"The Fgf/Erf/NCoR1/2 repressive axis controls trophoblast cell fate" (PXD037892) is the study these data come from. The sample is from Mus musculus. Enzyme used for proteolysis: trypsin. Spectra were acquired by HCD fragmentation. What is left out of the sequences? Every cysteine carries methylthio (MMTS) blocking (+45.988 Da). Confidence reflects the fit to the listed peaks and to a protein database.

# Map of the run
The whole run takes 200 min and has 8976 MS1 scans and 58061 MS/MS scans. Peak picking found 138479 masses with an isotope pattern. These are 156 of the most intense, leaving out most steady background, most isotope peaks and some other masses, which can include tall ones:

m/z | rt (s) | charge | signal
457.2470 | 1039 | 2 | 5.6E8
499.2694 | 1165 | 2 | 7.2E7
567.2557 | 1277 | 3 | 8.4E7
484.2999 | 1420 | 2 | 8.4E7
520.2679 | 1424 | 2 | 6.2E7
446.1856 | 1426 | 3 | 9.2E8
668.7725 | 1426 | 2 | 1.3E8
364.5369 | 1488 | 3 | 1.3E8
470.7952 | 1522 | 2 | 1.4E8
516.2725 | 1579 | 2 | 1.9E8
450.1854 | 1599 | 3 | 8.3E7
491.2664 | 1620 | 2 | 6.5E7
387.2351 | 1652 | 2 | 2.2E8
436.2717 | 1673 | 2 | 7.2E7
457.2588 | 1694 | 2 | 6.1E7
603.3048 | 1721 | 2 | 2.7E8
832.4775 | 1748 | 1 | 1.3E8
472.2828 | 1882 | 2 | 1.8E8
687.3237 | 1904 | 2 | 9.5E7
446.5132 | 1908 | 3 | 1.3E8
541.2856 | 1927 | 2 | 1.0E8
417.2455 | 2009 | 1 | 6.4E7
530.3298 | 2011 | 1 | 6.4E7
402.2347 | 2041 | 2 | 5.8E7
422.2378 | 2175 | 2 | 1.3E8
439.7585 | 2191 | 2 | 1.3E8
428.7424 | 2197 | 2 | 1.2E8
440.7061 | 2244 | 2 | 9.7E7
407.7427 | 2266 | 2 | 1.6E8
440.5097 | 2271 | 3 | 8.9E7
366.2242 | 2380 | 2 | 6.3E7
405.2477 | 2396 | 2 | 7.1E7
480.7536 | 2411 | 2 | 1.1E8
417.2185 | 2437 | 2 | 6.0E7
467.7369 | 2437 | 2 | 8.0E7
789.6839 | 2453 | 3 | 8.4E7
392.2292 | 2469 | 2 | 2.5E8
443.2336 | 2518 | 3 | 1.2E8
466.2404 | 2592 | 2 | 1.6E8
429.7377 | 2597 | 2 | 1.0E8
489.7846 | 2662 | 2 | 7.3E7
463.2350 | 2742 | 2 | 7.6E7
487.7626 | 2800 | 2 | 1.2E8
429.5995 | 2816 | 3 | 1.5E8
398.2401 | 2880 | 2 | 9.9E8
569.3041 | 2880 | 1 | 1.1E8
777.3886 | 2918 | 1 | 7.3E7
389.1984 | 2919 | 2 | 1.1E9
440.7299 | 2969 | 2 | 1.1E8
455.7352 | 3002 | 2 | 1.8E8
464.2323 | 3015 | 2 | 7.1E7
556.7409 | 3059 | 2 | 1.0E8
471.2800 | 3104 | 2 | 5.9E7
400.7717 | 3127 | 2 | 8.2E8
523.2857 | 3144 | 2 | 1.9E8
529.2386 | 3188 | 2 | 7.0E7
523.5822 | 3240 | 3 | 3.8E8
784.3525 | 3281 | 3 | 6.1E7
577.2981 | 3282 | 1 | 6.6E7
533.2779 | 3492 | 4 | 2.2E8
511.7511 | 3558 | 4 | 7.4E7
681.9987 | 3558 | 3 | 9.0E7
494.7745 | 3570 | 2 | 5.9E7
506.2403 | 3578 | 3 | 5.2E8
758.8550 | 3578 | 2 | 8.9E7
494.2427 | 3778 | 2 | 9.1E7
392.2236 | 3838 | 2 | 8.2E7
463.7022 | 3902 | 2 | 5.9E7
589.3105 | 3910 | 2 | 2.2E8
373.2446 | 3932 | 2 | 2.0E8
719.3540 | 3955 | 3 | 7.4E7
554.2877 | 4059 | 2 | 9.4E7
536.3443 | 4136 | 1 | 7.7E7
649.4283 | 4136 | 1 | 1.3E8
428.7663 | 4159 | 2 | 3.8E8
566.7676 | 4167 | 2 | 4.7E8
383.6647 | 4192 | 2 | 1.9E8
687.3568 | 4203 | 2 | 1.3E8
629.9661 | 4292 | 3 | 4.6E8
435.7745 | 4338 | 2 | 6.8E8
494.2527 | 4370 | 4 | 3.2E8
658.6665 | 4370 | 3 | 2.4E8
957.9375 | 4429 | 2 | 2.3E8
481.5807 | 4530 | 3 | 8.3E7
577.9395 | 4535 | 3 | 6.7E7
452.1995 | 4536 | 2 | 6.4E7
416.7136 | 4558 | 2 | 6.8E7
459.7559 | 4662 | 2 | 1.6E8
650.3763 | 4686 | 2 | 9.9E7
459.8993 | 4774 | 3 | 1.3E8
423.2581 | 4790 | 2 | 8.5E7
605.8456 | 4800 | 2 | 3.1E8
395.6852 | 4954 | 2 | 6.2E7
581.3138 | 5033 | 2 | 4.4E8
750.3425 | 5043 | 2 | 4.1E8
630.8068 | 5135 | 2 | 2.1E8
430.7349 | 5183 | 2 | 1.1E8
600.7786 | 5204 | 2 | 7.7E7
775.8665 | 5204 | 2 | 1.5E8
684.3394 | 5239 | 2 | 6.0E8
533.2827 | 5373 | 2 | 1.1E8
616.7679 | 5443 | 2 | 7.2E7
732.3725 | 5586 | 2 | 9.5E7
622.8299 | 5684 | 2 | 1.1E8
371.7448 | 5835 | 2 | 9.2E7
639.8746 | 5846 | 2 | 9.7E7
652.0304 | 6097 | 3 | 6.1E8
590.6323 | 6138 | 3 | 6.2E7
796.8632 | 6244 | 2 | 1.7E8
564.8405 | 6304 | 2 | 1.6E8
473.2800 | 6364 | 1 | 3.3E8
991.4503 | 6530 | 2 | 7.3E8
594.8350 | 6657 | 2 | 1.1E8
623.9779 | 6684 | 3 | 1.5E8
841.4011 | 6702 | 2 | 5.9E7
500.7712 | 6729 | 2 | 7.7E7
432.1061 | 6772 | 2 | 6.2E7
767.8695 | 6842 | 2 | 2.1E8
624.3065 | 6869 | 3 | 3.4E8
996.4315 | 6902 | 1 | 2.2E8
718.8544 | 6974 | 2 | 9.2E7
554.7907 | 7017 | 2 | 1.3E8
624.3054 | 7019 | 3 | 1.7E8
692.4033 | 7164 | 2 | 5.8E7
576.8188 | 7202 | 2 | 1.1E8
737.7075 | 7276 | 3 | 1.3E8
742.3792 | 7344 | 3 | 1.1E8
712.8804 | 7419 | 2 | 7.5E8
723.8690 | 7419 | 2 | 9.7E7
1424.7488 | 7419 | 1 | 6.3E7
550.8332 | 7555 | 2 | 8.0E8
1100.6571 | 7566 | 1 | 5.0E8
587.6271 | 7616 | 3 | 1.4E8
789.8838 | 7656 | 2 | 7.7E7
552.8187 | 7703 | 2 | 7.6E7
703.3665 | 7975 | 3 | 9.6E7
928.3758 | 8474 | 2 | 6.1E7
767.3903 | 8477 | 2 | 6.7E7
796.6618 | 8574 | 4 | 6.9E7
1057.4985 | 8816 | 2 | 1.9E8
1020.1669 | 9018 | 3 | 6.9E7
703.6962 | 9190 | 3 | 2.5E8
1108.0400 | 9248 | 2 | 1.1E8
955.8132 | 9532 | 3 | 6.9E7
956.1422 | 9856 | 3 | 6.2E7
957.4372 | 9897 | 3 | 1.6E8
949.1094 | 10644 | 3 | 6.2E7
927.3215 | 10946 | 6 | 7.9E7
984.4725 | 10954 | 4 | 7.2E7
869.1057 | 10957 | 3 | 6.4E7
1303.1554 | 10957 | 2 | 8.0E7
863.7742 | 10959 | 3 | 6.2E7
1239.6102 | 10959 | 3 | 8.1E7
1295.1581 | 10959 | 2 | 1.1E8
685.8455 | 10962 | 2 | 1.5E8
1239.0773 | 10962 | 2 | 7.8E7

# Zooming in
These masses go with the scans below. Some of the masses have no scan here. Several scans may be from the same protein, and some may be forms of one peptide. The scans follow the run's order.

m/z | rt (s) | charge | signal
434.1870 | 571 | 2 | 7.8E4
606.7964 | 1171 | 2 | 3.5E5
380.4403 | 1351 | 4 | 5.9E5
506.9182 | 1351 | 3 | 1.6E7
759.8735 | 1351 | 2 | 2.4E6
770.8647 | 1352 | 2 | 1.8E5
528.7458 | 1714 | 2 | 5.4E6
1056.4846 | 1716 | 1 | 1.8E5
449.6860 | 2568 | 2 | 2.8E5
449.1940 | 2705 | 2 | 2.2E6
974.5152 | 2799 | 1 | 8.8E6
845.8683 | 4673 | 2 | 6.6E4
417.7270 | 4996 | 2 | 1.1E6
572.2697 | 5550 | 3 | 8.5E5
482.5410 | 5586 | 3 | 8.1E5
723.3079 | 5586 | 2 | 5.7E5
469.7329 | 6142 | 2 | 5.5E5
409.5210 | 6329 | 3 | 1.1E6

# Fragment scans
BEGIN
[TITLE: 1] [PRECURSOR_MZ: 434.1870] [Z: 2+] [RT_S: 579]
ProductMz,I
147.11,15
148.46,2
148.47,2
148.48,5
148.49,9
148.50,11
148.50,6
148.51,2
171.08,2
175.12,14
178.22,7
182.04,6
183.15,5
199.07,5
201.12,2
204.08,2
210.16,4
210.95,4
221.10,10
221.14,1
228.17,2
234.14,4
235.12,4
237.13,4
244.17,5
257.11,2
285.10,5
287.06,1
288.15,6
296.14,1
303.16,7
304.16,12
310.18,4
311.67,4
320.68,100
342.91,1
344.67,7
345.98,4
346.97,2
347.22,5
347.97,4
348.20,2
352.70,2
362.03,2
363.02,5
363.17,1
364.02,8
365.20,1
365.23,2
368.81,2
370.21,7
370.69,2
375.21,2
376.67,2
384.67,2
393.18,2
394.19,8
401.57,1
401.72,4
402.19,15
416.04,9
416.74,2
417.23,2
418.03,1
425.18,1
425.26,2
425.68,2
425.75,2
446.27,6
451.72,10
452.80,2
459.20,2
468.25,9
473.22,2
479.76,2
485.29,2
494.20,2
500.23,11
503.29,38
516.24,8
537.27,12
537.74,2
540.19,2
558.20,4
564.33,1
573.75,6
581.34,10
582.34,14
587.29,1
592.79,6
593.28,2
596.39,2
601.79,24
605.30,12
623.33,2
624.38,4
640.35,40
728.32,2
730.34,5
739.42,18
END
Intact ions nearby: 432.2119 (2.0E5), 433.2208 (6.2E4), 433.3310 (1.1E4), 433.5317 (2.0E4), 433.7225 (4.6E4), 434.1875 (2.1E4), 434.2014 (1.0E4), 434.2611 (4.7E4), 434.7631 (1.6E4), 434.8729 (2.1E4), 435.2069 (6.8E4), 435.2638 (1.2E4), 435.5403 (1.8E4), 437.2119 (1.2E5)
Identified fragments: y1 = 147.11, b2-CH4SO = 199.07, y5++ = 303.16, y2 = 310.18, y6-CH4SO++ = 344.67, y6++ = 376.67, precursor-CH4SO++ = 402.19, precursor-H2O++ = 425.18, y4 = 468.25, b5-CH4SO = 494.20, b5-H2O = 540.19, b5 = 558.20, y5-H2O = 587.29, y5 = 605.30
Peptide: DM(ox)HSAYK
ID confidence: 90%

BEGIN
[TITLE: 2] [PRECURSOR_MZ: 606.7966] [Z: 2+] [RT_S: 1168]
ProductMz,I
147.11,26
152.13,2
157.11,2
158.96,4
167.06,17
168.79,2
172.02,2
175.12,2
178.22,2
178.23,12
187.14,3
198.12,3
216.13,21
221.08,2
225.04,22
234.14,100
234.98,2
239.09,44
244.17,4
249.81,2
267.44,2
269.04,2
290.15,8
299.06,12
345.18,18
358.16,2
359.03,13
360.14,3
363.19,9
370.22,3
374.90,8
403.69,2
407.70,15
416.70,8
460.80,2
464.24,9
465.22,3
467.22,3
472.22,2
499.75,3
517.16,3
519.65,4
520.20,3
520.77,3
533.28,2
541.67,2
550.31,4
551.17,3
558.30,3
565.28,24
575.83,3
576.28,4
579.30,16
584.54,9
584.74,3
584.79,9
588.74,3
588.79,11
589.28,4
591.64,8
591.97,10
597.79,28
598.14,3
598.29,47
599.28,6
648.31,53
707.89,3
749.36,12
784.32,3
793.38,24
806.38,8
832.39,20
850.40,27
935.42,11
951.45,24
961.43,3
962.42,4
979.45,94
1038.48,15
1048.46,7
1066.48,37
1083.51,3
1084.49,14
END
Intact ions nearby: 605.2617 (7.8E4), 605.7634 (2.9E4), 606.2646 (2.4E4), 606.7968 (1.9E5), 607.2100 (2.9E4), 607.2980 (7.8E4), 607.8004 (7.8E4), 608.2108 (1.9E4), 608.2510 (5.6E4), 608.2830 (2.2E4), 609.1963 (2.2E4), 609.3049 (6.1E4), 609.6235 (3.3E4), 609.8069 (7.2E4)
Identified fragments: y1 = 147.11, y2-H2O = 216.13, y2 = 234.14, y3-H2O = 345.18, y3 = 363.19, b3 = 370.22, b7-H2O++ = 416.70, y4 = 464.24, b4 = 533.28, y5 = 565.28, precursor-H2O++ = 597.79, precursor-NH3++ = 598.29, b5 = 648.31, b6 = 749.36, b7-H2O = 832.39, b7 = 850.40, a8 = 951.45, b8-H2O = 961.43, b8-NH3 = 962.42, b8 = 979.45, y9-H2O = 1038.48, b9-H2O = 1048.46, b9 = 1066.48
Peptide: RVNYDTTESK
ID confidence: 99%

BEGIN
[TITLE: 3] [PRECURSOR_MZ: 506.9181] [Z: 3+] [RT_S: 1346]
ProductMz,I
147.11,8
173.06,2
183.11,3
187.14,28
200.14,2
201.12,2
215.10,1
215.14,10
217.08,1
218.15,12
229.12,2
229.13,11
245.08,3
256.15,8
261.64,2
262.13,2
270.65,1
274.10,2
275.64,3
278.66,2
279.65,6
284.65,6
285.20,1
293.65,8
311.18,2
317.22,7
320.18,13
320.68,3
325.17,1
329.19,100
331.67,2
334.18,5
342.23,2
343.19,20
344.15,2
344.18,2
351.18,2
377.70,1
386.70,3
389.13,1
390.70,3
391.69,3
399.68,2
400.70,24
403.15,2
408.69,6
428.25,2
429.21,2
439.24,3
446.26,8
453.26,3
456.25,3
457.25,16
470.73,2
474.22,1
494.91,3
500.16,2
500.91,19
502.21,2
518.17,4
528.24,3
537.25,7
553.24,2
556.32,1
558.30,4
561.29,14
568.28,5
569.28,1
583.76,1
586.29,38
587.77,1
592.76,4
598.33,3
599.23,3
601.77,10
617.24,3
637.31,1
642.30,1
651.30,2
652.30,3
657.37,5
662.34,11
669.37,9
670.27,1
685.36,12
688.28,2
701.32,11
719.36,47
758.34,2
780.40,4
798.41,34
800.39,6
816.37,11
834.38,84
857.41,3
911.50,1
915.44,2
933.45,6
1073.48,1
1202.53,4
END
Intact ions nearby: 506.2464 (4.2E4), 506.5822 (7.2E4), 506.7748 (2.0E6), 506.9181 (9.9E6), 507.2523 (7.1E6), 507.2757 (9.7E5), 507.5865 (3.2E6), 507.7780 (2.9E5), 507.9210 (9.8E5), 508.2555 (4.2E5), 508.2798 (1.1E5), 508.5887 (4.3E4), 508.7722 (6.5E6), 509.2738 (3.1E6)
Identified fragments: y1 = 147.11, internal GD = 173.06, y2-H2O = 200.14, y2-NH3 = 201.12, internal VD = 215.10, internal TD = 217.08, y2 = 218.15, internal EV = 229.12, b4++ = 229.13, internal DE = 245.08, internal DGT = 274.10, b5-H2O++ = 284.65, b2 = 285.20, b5++ = 293.65, y3 = 317.22, y6++ = 331.67, b6-H2O++ = 334.18, b3 = 342.23, b6++ = 343.19, internal DEV = 344.15, y7-H2O++ = 351.18, internal DGTD = 389.13, b7-H2O++ = 391.69, b7++ = 400.70, internal GTDE = 403.15, y8-H2O++ = 408.69, y4-H2O = 428.25, b8++ = 429.21, b4-H2O = 439.24, y4 = 446.26, b4 = 457.25, b9-H2O++ = 470.73, precursor-H2O+++ = 500.91, b10-H2O++ = 528.24, b10++ = 537.25, a5 = 558.30, y5 = 561.29, b5-H2O = 568.28, b5 = 586.29, b11-H2O++ = 592.76, b11++ = 601.77, b12-H2O++ = 642.30, b12++ = 651.30, a6 = 657.37, y6 = 662.34, b6 = 685.36, y7 = 719.36, b7 = 800.39, y8-H2O = 816.37, y8 = 834.38, b8 = 857.41, y9-H2O = 915.44, y9 = 933.45, b10 = 1073.48, b11 = 1202.53
Peptide: RKGDEVDGTDEVAK
ID confidence: 99%
Probably co-isolated: TLEANTHVK, charge 2, m/z 506.77; its peaks: b2 = 215.14, b3 = 344.18, y5 = 598.33, y6 = 669.37, y7 = 798.41, y8 = 911.50

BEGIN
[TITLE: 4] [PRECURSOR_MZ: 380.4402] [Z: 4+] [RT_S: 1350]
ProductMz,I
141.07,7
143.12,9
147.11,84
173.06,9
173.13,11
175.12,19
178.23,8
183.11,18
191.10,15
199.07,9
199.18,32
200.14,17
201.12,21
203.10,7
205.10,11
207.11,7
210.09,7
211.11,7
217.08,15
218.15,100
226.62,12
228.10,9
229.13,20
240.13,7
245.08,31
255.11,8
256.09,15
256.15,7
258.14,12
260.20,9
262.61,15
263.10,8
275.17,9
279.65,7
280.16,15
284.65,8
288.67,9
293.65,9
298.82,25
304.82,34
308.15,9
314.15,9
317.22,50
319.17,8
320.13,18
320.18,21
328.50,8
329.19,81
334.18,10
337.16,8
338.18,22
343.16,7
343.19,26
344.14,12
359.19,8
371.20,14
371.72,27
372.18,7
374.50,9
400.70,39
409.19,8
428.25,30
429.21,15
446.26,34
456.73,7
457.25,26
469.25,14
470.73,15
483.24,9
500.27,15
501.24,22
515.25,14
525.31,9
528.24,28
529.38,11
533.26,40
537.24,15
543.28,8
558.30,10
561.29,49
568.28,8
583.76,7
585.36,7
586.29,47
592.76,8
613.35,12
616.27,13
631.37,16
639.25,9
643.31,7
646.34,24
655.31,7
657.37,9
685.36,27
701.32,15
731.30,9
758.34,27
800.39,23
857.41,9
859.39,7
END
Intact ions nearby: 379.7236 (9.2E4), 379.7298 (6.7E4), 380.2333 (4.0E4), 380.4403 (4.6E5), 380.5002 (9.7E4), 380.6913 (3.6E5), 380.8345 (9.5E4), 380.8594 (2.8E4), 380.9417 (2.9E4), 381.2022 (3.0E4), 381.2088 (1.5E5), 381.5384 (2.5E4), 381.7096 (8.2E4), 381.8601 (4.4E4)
The same neutral mass as scan 3, in a different charge state and at about the same time. Recurring here: that scan's b8, b8++, b10++, y1, y2, y3, y4 and y5.
Identified fragments: y1 = 147.11, internal GD = 173.06, internal TD-H2O = 199.07, y2-H2O = 200.14, y2-NH3 = 201.12, internal TD = 217.08, y2 = 218.15, b4++ = 229.13, internal DE = 245.08, b5-H2O++ = 284.65, b5++ = 293.65, y3 = 317.22, b6-H2O++ = 334.18, b6++ = 343.19, internal DEV = 344.14, b7++ = 400.70, y4-H2O = 428.25, b8++ = 429.21, y4 = 446.26, b4 = 457.25, b9-H2O++ = 470.73, b10-H2O++ = 528.24, b10++ = 537.24, y5-H2O = 543.28, a5 = 558.30, y5 = 561.29, b5-H2O = 568.28, b5 = 586.29, b11-H2O++ = 592.76, a6 = 657.37, b6 = 685.36, b7 = 800.39, b8 = 857.41
Peptide: RKGDEVDGTDEVAK
ID confidence: 99%

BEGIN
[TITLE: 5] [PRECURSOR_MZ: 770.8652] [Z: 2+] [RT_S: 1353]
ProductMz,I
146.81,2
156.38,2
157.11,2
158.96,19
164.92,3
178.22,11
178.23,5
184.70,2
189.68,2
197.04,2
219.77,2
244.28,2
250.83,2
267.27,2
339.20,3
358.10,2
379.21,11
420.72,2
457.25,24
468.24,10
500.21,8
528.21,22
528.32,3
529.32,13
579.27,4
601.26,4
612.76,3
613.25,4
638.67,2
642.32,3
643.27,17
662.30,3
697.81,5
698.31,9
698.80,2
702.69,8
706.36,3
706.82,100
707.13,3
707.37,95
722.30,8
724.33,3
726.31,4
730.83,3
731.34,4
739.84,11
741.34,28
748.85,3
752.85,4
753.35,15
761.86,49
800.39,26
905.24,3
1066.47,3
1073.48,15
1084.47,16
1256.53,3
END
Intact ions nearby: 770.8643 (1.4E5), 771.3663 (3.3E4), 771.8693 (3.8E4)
Against scan 3, the neutral mass is about 21.98 Da heavier. The peaks in common include that scan's b4, b7 and b10. Shifted by that mass, divided by the ion's charge: scan 3's b11++ to 612.76, b12++ to 662.30, y4 to 468.24, y7 to 741.34.
Identified fragments: b4 = 457.25, y4 = 468.24, b11++ = 612.76, b12++ = 662.30, b13++ = 697.81, y7 = 741.34, precursor-H2O++ = 761.86, b7 = 800.39, y10-H2O = 1066.47, b10 = 1073.48, y10 = 1084.47, y12 = 1256.53
Peptide: RKGDEVDGTDEVAK with a sodium ion in place of a proton (+21.982 Da); the site is not settled
ID confidence: 90%

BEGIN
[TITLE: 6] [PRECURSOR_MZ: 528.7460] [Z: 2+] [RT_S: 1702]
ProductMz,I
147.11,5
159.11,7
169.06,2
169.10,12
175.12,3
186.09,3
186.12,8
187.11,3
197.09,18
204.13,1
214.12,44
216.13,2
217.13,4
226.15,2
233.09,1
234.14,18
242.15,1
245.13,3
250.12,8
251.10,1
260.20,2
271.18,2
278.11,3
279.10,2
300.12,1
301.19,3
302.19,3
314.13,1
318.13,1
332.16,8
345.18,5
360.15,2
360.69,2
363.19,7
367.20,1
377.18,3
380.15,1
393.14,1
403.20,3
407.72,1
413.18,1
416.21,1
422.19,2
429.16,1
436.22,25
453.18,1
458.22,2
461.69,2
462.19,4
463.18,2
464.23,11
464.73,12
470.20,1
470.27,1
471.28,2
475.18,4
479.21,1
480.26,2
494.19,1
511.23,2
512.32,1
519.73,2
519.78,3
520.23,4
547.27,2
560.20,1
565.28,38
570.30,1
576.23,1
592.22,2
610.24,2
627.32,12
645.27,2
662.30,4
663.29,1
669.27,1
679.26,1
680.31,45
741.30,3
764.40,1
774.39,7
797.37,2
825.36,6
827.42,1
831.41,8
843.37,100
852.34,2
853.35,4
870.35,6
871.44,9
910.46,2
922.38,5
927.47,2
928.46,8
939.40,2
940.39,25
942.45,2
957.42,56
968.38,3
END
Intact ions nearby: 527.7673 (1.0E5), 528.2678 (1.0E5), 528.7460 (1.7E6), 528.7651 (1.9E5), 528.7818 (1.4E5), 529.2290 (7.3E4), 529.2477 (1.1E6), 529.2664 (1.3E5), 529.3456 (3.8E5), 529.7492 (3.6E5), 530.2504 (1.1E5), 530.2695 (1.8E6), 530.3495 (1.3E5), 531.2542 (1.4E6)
Compared with scan 2, this peptide measures about 156.10 Da lighter. Shared peaks include that scan's y1, y2, y3, y4 and y5. Moved by the same mass: scan 2's b3 to 214.12 (b2 here), b4 to 377.18 (b3 here).
Identified fragments: y1 = 147.11, a2 = 186.12, b2-NH3 = 197.09, b2 = 214.12, y2-H2O = 216.13, y2 = 234.14, internal NY-CO = 250.12, internal YD-CO = 251.10, internal NY = 278.11, internal YD = 279.10, internal DTT-H2O = 300.12, internal DTT = 318.13, y3-H2O = 345.18, b3-NH3 = 360.15, y3 = 363.19, b3 = 377.18, internal YDT = 380.15, internal NYD = 393.14, y7-H2O++ = 413.18, y7++ = 422.19, y4 = 464.23, y8-H2O++ = 470.20, b4-NH3 = 475.18, y8++ = 479.21, internal NYDT = 494.19, precursor-NH3++ = 520.23, y5-H2O = 547.27, y5 = 565.28, b5-NH3 = 576.23, y6-H2O = 662.30, y6-NH3 = 663.29, y6 = 680.31, y7-H2O = 825.36, y7 = 843.37, y8-H2O = 939.40, y8-NH3 = 940.39, y8 = 957.42
Peptide: VNYDTTESK
ID confidence: 99%

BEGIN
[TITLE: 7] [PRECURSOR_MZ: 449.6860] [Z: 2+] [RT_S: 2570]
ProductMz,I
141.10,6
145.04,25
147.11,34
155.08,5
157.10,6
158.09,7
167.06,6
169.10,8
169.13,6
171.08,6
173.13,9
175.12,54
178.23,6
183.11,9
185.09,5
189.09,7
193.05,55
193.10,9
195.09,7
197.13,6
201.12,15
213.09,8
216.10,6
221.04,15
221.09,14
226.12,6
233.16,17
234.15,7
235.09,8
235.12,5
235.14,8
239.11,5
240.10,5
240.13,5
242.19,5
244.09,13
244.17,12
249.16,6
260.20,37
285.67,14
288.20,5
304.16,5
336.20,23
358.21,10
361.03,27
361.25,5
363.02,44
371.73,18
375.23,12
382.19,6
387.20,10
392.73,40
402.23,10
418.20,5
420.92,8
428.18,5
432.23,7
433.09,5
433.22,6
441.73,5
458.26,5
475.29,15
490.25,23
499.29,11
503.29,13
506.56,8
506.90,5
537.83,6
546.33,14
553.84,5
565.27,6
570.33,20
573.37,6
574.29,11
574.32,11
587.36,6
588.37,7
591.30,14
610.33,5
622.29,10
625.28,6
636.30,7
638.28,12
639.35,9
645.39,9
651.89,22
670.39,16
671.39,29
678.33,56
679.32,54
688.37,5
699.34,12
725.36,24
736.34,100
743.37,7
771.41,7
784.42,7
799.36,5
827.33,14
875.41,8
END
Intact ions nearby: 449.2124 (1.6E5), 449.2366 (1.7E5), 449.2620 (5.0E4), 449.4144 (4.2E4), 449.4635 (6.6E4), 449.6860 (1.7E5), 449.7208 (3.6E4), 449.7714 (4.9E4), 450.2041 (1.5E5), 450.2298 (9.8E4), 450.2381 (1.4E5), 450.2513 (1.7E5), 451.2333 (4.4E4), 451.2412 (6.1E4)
Identified fragments: y1 = 147.11, a2 = 193.05, b2 = 221.04, y2-H2O = 242.19, y2 = 260.20, y3 = 375.23, y4 = 490.25, y5 = 591.30, y6 = 678.33, y7 = 827.33
Peptide: ACSTN(deam)DLK
ID confidence: 99%

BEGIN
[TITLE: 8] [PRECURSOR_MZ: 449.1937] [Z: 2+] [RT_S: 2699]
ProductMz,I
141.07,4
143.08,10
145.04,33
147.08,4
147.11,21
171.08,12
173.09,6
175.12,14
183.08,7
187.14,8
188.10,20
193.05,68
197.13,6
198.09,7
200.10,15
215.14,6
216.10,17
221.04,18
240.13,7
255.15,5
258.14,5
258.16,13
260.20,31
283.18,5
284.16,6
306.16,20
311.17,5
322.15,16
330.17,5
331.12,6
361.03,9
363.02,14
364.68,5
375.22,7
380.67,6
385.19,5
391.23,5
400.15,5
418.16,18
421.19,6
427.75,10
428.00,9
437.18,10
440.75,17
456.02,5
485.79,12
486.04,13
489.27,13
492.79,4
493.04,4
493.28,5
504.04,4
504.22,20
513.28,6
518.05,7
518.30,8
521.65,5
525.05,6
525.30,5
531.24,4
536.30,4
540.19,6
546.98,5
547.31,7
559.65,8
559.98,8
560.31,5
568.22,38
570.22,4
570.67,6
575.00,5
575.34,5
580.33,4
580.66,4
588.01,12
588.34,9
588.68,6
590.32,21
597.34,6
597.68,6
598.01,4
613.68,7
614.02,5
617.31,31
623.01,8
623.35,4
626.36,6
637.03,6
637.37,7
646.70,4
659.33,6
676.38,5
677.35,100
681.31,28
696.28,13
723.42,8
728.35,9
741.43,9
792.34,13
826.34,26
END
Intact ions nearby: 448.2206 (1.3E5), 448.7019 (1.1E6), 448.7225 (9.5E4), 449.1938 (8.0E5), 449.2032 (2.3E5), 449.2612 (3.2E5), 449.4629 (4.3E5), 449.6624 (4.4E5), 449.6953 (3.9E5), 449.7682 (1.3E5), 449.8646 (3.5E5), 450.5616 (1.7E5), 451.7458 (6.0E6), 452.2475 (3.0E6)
Compared with scan 7, this peptide measures about 0.98 Da lighter. Recurring here: that scan's b2, y1, y2 and y3. Moved by the same mass: that scan's y4 to 489.27, y5 to 590.32, y6 to 677.35, y7 to 826.34.
Identified fragments: y1 = 147.11, a2 = 193.05, b2 = 221.04, y2 = 260.20, y6-H2O++ = 330.17, internal TND = 331.12, y3 = 375.22, internal STND = 418.16, y4 = 489.27, y5 = 590.32, y6-H2O = 659.33, y6 = 677.35, y7 = 826.34
Peptide: ACSTNDLK
ID confidence: 99%

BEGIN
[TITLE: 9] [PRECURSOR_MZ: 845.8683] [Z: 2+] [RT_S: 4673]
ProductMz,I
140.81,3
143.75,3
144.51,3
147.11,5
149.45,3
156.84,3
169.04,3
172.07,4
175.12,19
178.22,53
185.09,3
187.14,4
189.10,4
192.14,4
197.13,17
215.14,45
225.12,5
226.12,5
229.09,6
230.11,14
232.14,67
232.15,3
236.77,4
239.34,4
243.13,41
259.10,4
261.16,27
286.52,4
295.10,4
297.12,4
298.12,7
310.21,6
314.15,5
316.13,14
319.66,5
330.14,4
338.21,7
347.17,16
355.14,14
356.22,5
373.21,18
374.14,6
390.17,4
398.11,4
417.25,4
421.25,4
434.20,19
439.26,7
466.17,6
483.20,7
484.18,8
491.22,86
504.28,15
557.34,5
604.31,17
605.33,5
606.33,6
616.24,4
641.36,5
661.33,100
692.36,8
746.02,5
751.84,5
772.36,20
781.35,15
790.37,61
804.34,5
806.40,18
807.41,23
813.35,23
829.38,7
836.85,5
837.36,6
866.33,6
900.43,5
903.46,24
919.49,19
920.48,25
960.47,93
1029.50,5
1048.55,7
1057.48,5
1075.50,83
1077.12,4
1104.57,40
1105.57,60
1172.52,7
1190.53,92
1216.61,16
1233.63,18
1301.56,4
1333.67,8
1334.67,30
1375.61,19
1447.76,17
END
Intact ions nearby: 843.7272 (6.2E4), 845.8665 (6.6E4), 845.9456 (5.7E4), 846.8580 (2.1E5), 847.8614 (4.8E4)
Identified fragments: b3 = 172.07, y1 = 175.12, internal LE-CO = 215.14, internal LE-H2O = 225.12, b4 = 229.09, y2 = 232.14, internal LE = 243.13, internal GGGS = 259.10, b5-H2O = 298.12, b5 = 316.13, y3-NH3 = 330.14, y3 = 347.17, b6-H2O = 355.14, y4 = 434.20, b7-H2O = 483.20, b7-NH3 = 484.18, y5 = 491.22, y6 = 604.31, b8 = 616.24, y7 = 661.33, y8-H2O = 772.36, y8 = 790.37, precursor-NH3++ = 837.36, y9 = 903.46, y10 = 960.47, y11-H2O = 1057.48, y11 = 1075.50, y12-H2O = 1172.52, y12 = 1190.53, y13-NH3 = 1301.56, y14 = 1375.61
Peptide: GGGGSGQDN(deam)GLEGLGSDGR
ID confidence: 99%

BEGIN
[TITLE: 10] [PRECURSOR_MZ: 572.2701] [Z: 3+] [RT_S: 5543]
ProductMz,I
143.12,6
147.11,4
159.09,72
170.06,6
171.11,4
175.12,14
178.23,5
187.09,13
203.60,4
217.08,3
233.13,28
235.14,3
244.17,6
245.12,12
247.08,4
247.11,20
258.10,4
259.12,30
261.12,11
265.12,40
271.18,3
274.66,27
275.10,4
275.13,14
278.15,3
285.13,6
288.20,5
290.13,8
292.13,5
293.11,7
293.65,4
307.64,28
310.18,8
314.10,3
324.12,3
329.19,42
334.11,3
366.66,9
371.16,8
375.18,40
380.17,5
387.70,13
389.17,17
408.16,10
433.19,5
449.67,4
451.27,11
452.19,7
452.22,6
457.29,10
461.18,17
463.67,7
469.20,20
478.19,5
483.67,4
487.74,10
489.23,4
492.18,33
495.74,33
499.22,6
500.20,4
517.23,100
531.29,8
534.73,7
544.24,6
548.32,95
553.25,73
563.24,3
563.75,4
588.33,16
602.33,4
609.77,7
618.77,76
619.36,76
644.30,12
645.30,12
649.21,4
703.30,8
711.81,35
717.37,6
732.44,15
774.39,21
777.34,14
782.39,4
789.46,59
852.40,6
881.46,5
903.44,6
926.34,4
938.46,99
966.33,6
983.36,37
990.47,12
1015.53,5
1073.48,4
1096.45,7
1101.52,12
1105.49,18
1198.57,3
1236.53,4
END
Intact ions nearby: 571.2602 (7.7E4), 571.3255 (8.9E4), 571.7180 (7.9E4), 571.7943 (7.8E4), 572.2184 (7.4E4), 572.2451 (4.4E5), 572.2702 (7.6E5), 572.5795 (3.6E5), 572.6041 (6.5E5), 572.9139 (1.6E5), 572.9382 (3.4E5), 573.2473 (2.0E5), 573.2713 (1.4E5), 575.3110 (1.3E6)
Identified fragments: internal GI-CO = 143.12, internal GI = 171.11, y1 = 175.12, internal PY-CO = 233.13, b4++ = 259.12, internal PY = 261.12, y2-NH3 = 271.18, y4++ = 274.66, b2 = 275.13, y2 = 288.20, b5++ = 307.64, y5++ = 310.18, b3-H2O = 371.16, b6-H2O++ = 380.17, y3 = 451.27, b7++ = 463.67, b8-NH3++ = 483.67, a4 = 489.23, b8++ = 492.18, b4-H2O = 499.22, b4-NH3 = 500.20, b4 = 517.23, y4-NH3 = 531.29, y4 = 548.32, y5-NH3 = 602.33, y5 = 619.36, y6 = 732.44, b6 = 777.34, y7 = 789.46, b7 = 926.34, y8 = 938.46, b8-NH3 = 966.33, b8 = 983.36, b9 = 1096.45, y9 = 1101.52, y10 = 1198.57
Peptide: HHNQPYCGIAPYIR
ID confidence: 99%

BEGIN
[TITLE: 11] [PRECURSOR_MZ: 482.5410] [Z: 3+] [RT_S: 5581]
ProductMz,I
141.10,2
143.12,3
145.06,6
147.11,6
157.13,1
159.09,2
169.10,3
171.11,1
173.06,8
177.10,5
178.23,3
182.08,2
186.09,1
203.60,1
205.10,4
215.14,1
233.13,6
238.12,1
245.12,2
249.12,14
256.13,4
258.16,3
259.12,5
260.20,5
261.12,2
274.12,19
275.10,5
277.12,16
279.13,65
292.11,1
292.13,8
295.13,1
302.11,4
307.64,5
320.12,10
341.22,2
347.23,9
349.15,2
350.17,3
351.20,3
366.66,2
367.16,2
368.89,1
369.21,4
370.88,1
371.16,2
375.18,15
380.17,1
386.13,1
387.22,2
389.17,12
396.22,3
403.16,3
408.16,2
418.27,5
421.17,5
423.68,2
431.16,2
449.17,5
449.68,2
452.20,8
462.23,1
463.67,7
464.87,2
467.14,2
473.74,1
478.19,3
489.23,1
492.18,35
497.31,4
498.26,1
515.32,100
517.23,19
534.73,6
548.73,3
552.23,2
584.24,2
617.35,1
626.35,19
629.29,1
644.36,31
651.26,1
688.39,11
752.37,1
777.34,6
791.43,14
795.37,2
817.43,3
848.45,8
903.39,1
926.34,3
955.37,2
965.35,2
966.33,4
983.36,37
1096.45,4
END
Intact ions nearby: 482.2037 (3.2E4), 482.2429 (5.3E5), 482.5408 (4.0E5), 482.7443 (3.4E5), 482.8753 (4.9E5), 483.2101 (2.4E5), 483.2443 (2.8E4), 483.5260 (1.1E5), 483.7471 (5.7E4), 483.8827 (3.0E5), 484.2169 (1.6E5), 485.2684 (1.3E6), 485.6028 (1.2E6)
Compared with scan 10, this peptide measures about 269.19 Da lighter. Shared peaks include scan 10's b4++, b5++, b6, b7, b7++, b8, b8++ and b9. Shifted by that mass: that scan's y3 to 182.08 (y1 here), y4 to 279.13 (y2 here), y5 to 350.17 (y3 here).
Identified fragments: y1 = 182.08, b4++ = 259.12, y2-H2O = 261.12, y2 = 279.13, b5++ = 307.64, y3 = 350.17, b3-H2O = 371.16, b6-H2O++ = 380.17, b7++ = 463.67, internal PYCG = 467.14, a4 = 489.23, b8++ = 492.18, b4 = 517.23, b9++ = 548.73, b10++ = 584.24, internal PYCGIA = 651.26, b6 = 777.34, b7 = 926.34, a8 = 955.37, b8-H2O = 965.35, b8-NH3 = 966.33, b8 = 983.36, b9 = 1096.45
Peptide: HHNQPYCGIAPY
ID confidence: 99%

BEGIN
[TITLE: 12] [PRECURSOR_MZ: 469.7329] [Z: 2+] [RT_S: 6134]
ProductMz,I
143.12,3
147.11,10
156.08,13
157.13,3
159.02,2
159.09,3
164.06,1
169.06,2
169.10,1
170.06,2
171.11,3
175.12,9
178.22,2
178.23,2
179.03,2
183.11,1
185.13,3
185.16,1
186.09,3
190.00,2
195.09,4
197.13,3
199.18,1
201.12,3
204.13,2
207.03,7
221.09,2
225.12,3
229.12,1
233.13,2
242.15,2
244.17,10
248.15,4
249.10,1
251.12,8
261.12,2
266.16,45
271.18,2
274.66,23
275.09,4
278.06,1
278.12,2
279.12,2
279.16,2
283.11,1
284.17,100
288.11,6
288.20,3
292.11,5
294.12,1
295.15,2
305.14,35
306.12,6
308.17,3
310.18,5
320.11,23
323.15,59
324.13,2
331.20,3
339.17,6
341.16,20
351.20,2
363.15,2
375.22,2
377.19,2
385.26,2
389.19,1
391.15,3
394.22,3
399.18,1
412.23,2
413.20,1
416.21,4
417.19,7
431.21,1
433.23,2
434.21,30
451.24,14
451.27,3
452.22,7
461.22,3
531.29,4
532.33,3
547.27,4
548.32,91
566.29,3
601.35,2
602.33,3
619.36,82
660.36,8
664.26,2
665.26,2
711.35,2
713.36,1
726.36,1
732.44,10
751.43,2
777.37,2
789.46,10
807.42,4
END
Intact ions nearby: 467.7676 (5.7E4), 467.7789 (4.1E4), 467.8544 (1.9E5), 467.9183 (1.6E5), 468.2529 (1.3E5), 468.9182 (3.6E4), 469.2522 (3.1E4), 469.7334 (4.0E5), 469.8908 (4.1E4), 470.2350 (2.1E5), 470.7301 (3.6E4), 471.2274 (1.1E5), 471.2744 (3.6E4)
Compared with scan 10, this peptide measures about 776.34 Da lighter. The peaks in common include scan 10's y2, y3, y4, y4++, y5, y5++, y6 and y7. Shifted by that mass: that scan's b8 to 207.03 (b2 here), b9 to 320.11 (b3 here).
Identified fragments: y1 = 175.12, a2 = 179.03, b2 = 207.03, internal GIA = 242.15, y2-NH3 = 271.18, y4++ = 274.66, y2 = 288.20, a3 = 292.11, y5++ = 310.18, b3 = 320.11, a4 = 363.15, b4 = 391.15, y3 = 451.27, precursor-NH3++ = 461.22, y4-NH3 = 531.29, y4 = 548.32, y5-NH3 = 602.33, y5 = 619.36, y6 = 732.44, y7 = 789.46
Peptide: CGIAPYIR
ID confidence: 99%

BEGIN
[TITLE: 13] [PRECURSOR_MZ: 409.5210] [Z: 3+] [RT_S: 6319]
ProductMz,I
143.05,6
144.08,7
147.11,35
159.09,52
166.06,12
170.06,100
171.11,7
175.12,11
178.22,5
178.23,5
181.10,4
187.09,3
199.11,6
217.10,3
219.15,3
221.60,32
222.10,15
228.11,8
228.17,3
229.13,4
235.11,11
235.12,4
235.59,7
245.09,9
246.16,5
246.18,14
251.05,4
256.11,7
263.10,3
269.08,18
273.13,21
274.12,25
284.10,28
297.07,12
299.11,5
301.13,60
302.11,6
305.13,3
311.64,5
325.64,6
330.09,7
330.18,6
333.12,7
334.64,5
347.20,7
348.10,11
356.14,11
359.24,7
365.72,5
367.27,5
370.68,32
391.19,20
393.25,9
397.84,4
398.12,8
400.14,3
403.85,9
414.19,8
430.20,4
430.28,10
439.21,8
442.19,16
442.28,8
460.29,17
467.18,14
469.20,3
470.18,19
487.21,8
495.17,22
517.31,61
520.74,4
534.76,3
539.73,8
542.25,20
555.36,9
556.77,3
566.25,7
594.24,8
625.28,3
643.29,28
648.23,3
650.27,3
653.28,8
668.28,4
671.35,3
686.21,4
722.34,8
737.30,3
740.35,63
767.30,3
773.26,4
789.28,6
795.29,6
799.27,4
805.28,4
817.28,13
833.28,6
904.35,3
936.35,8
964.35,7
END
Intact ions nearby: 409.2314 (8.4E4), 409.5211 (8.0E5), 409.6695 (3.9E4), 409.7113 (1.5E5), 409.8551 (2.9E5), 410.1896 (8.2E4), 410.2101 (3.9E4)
Identified fragments: y1 = 147.11, imm. W = 159.09, y2-H2O = 228.17, y2 = 246.18, internal PTC-H2O = 330.09, internal PTC = 348.10, y6++ = 370.68, y3 = 393.25, internal TCF = 398.12, precursor-NH3+++ = 403.85, y7-H2O++ = 430.20, y7++ = 439.21, b3-H2O = 469.20, b3 = 487.21, internal PTCF = 495.17, y8++ = 520.74, y4 = 542.25, b4-H2O = 566.25, internal PTCFV = 594.24, y5-H2O = 625.28, y5 = 643.29, y6-H2O = 722.34, y6 = 740.35
Peptide: WYHPTCFVK
ID confidence: 99%

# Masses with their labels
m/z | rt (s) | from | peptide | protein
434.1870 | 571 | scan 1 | DM(ox)HSAYK | Snrnp70
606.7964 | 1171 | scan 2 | RVNYDTTESK | Snrnp70
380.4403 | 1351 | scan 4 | RKGDEVDGTDEVAK | Parp1
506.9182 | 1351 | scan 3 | RKGDEVDGTDEVAK | Parp1
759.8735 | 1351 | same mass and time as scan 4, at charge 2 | RKGDEVDGTDEVAK | Parp1
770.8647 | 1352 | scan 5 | RKGDEVDGTDEVAK + a sodium ion in place of a proton (+21.982 Da) (site open) | Parp1
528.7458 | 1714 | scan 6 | VNYDTTESK | Snrnp70
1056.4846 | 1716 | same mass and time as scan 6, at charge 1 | VNYDTTESK | Snrnp70
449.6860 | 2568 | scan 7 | ACSTN(deam)DLK | Parp1
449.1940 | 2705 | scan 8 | ACSTNDLK | Parp1
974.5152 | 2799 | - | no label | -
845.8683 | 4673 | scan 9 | GGGGSGQDN(deam)GLEGLGSDGR | Snrnp70
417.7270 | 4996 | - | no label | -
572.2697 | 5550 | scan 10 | HHNQPYCGIAPYIR | Snrnp70
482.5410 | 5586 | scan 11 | HHNQPYCGIAPY | Snrnp70
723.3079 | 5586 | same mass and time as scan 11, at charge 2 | HHNQPYCGIAPY | Snrnp70
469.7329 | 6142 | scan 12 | CGIAPYIR | Snrnp70
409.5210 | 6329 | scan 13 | WYHPTCFVK | Parp1

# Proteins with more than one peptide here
- Scans 1, 2, 6, 9, 10, 11 and 12: 7 peptides of U1 small nuclear ribonucleoprotein 70 kDa (Snrnp70, Q62376). These scans cover residues 33-46, 109-118, 156-162 and 404-422 of its 448 residues.
- Scans 3, 4, 5, 7, 8 and 13: 3 peptides of Poly [ADP-ribose] polymerase (Parp1, Q921K2). These scans cover residues 157-165, 208-221 and 256-263 of its 1014 residues.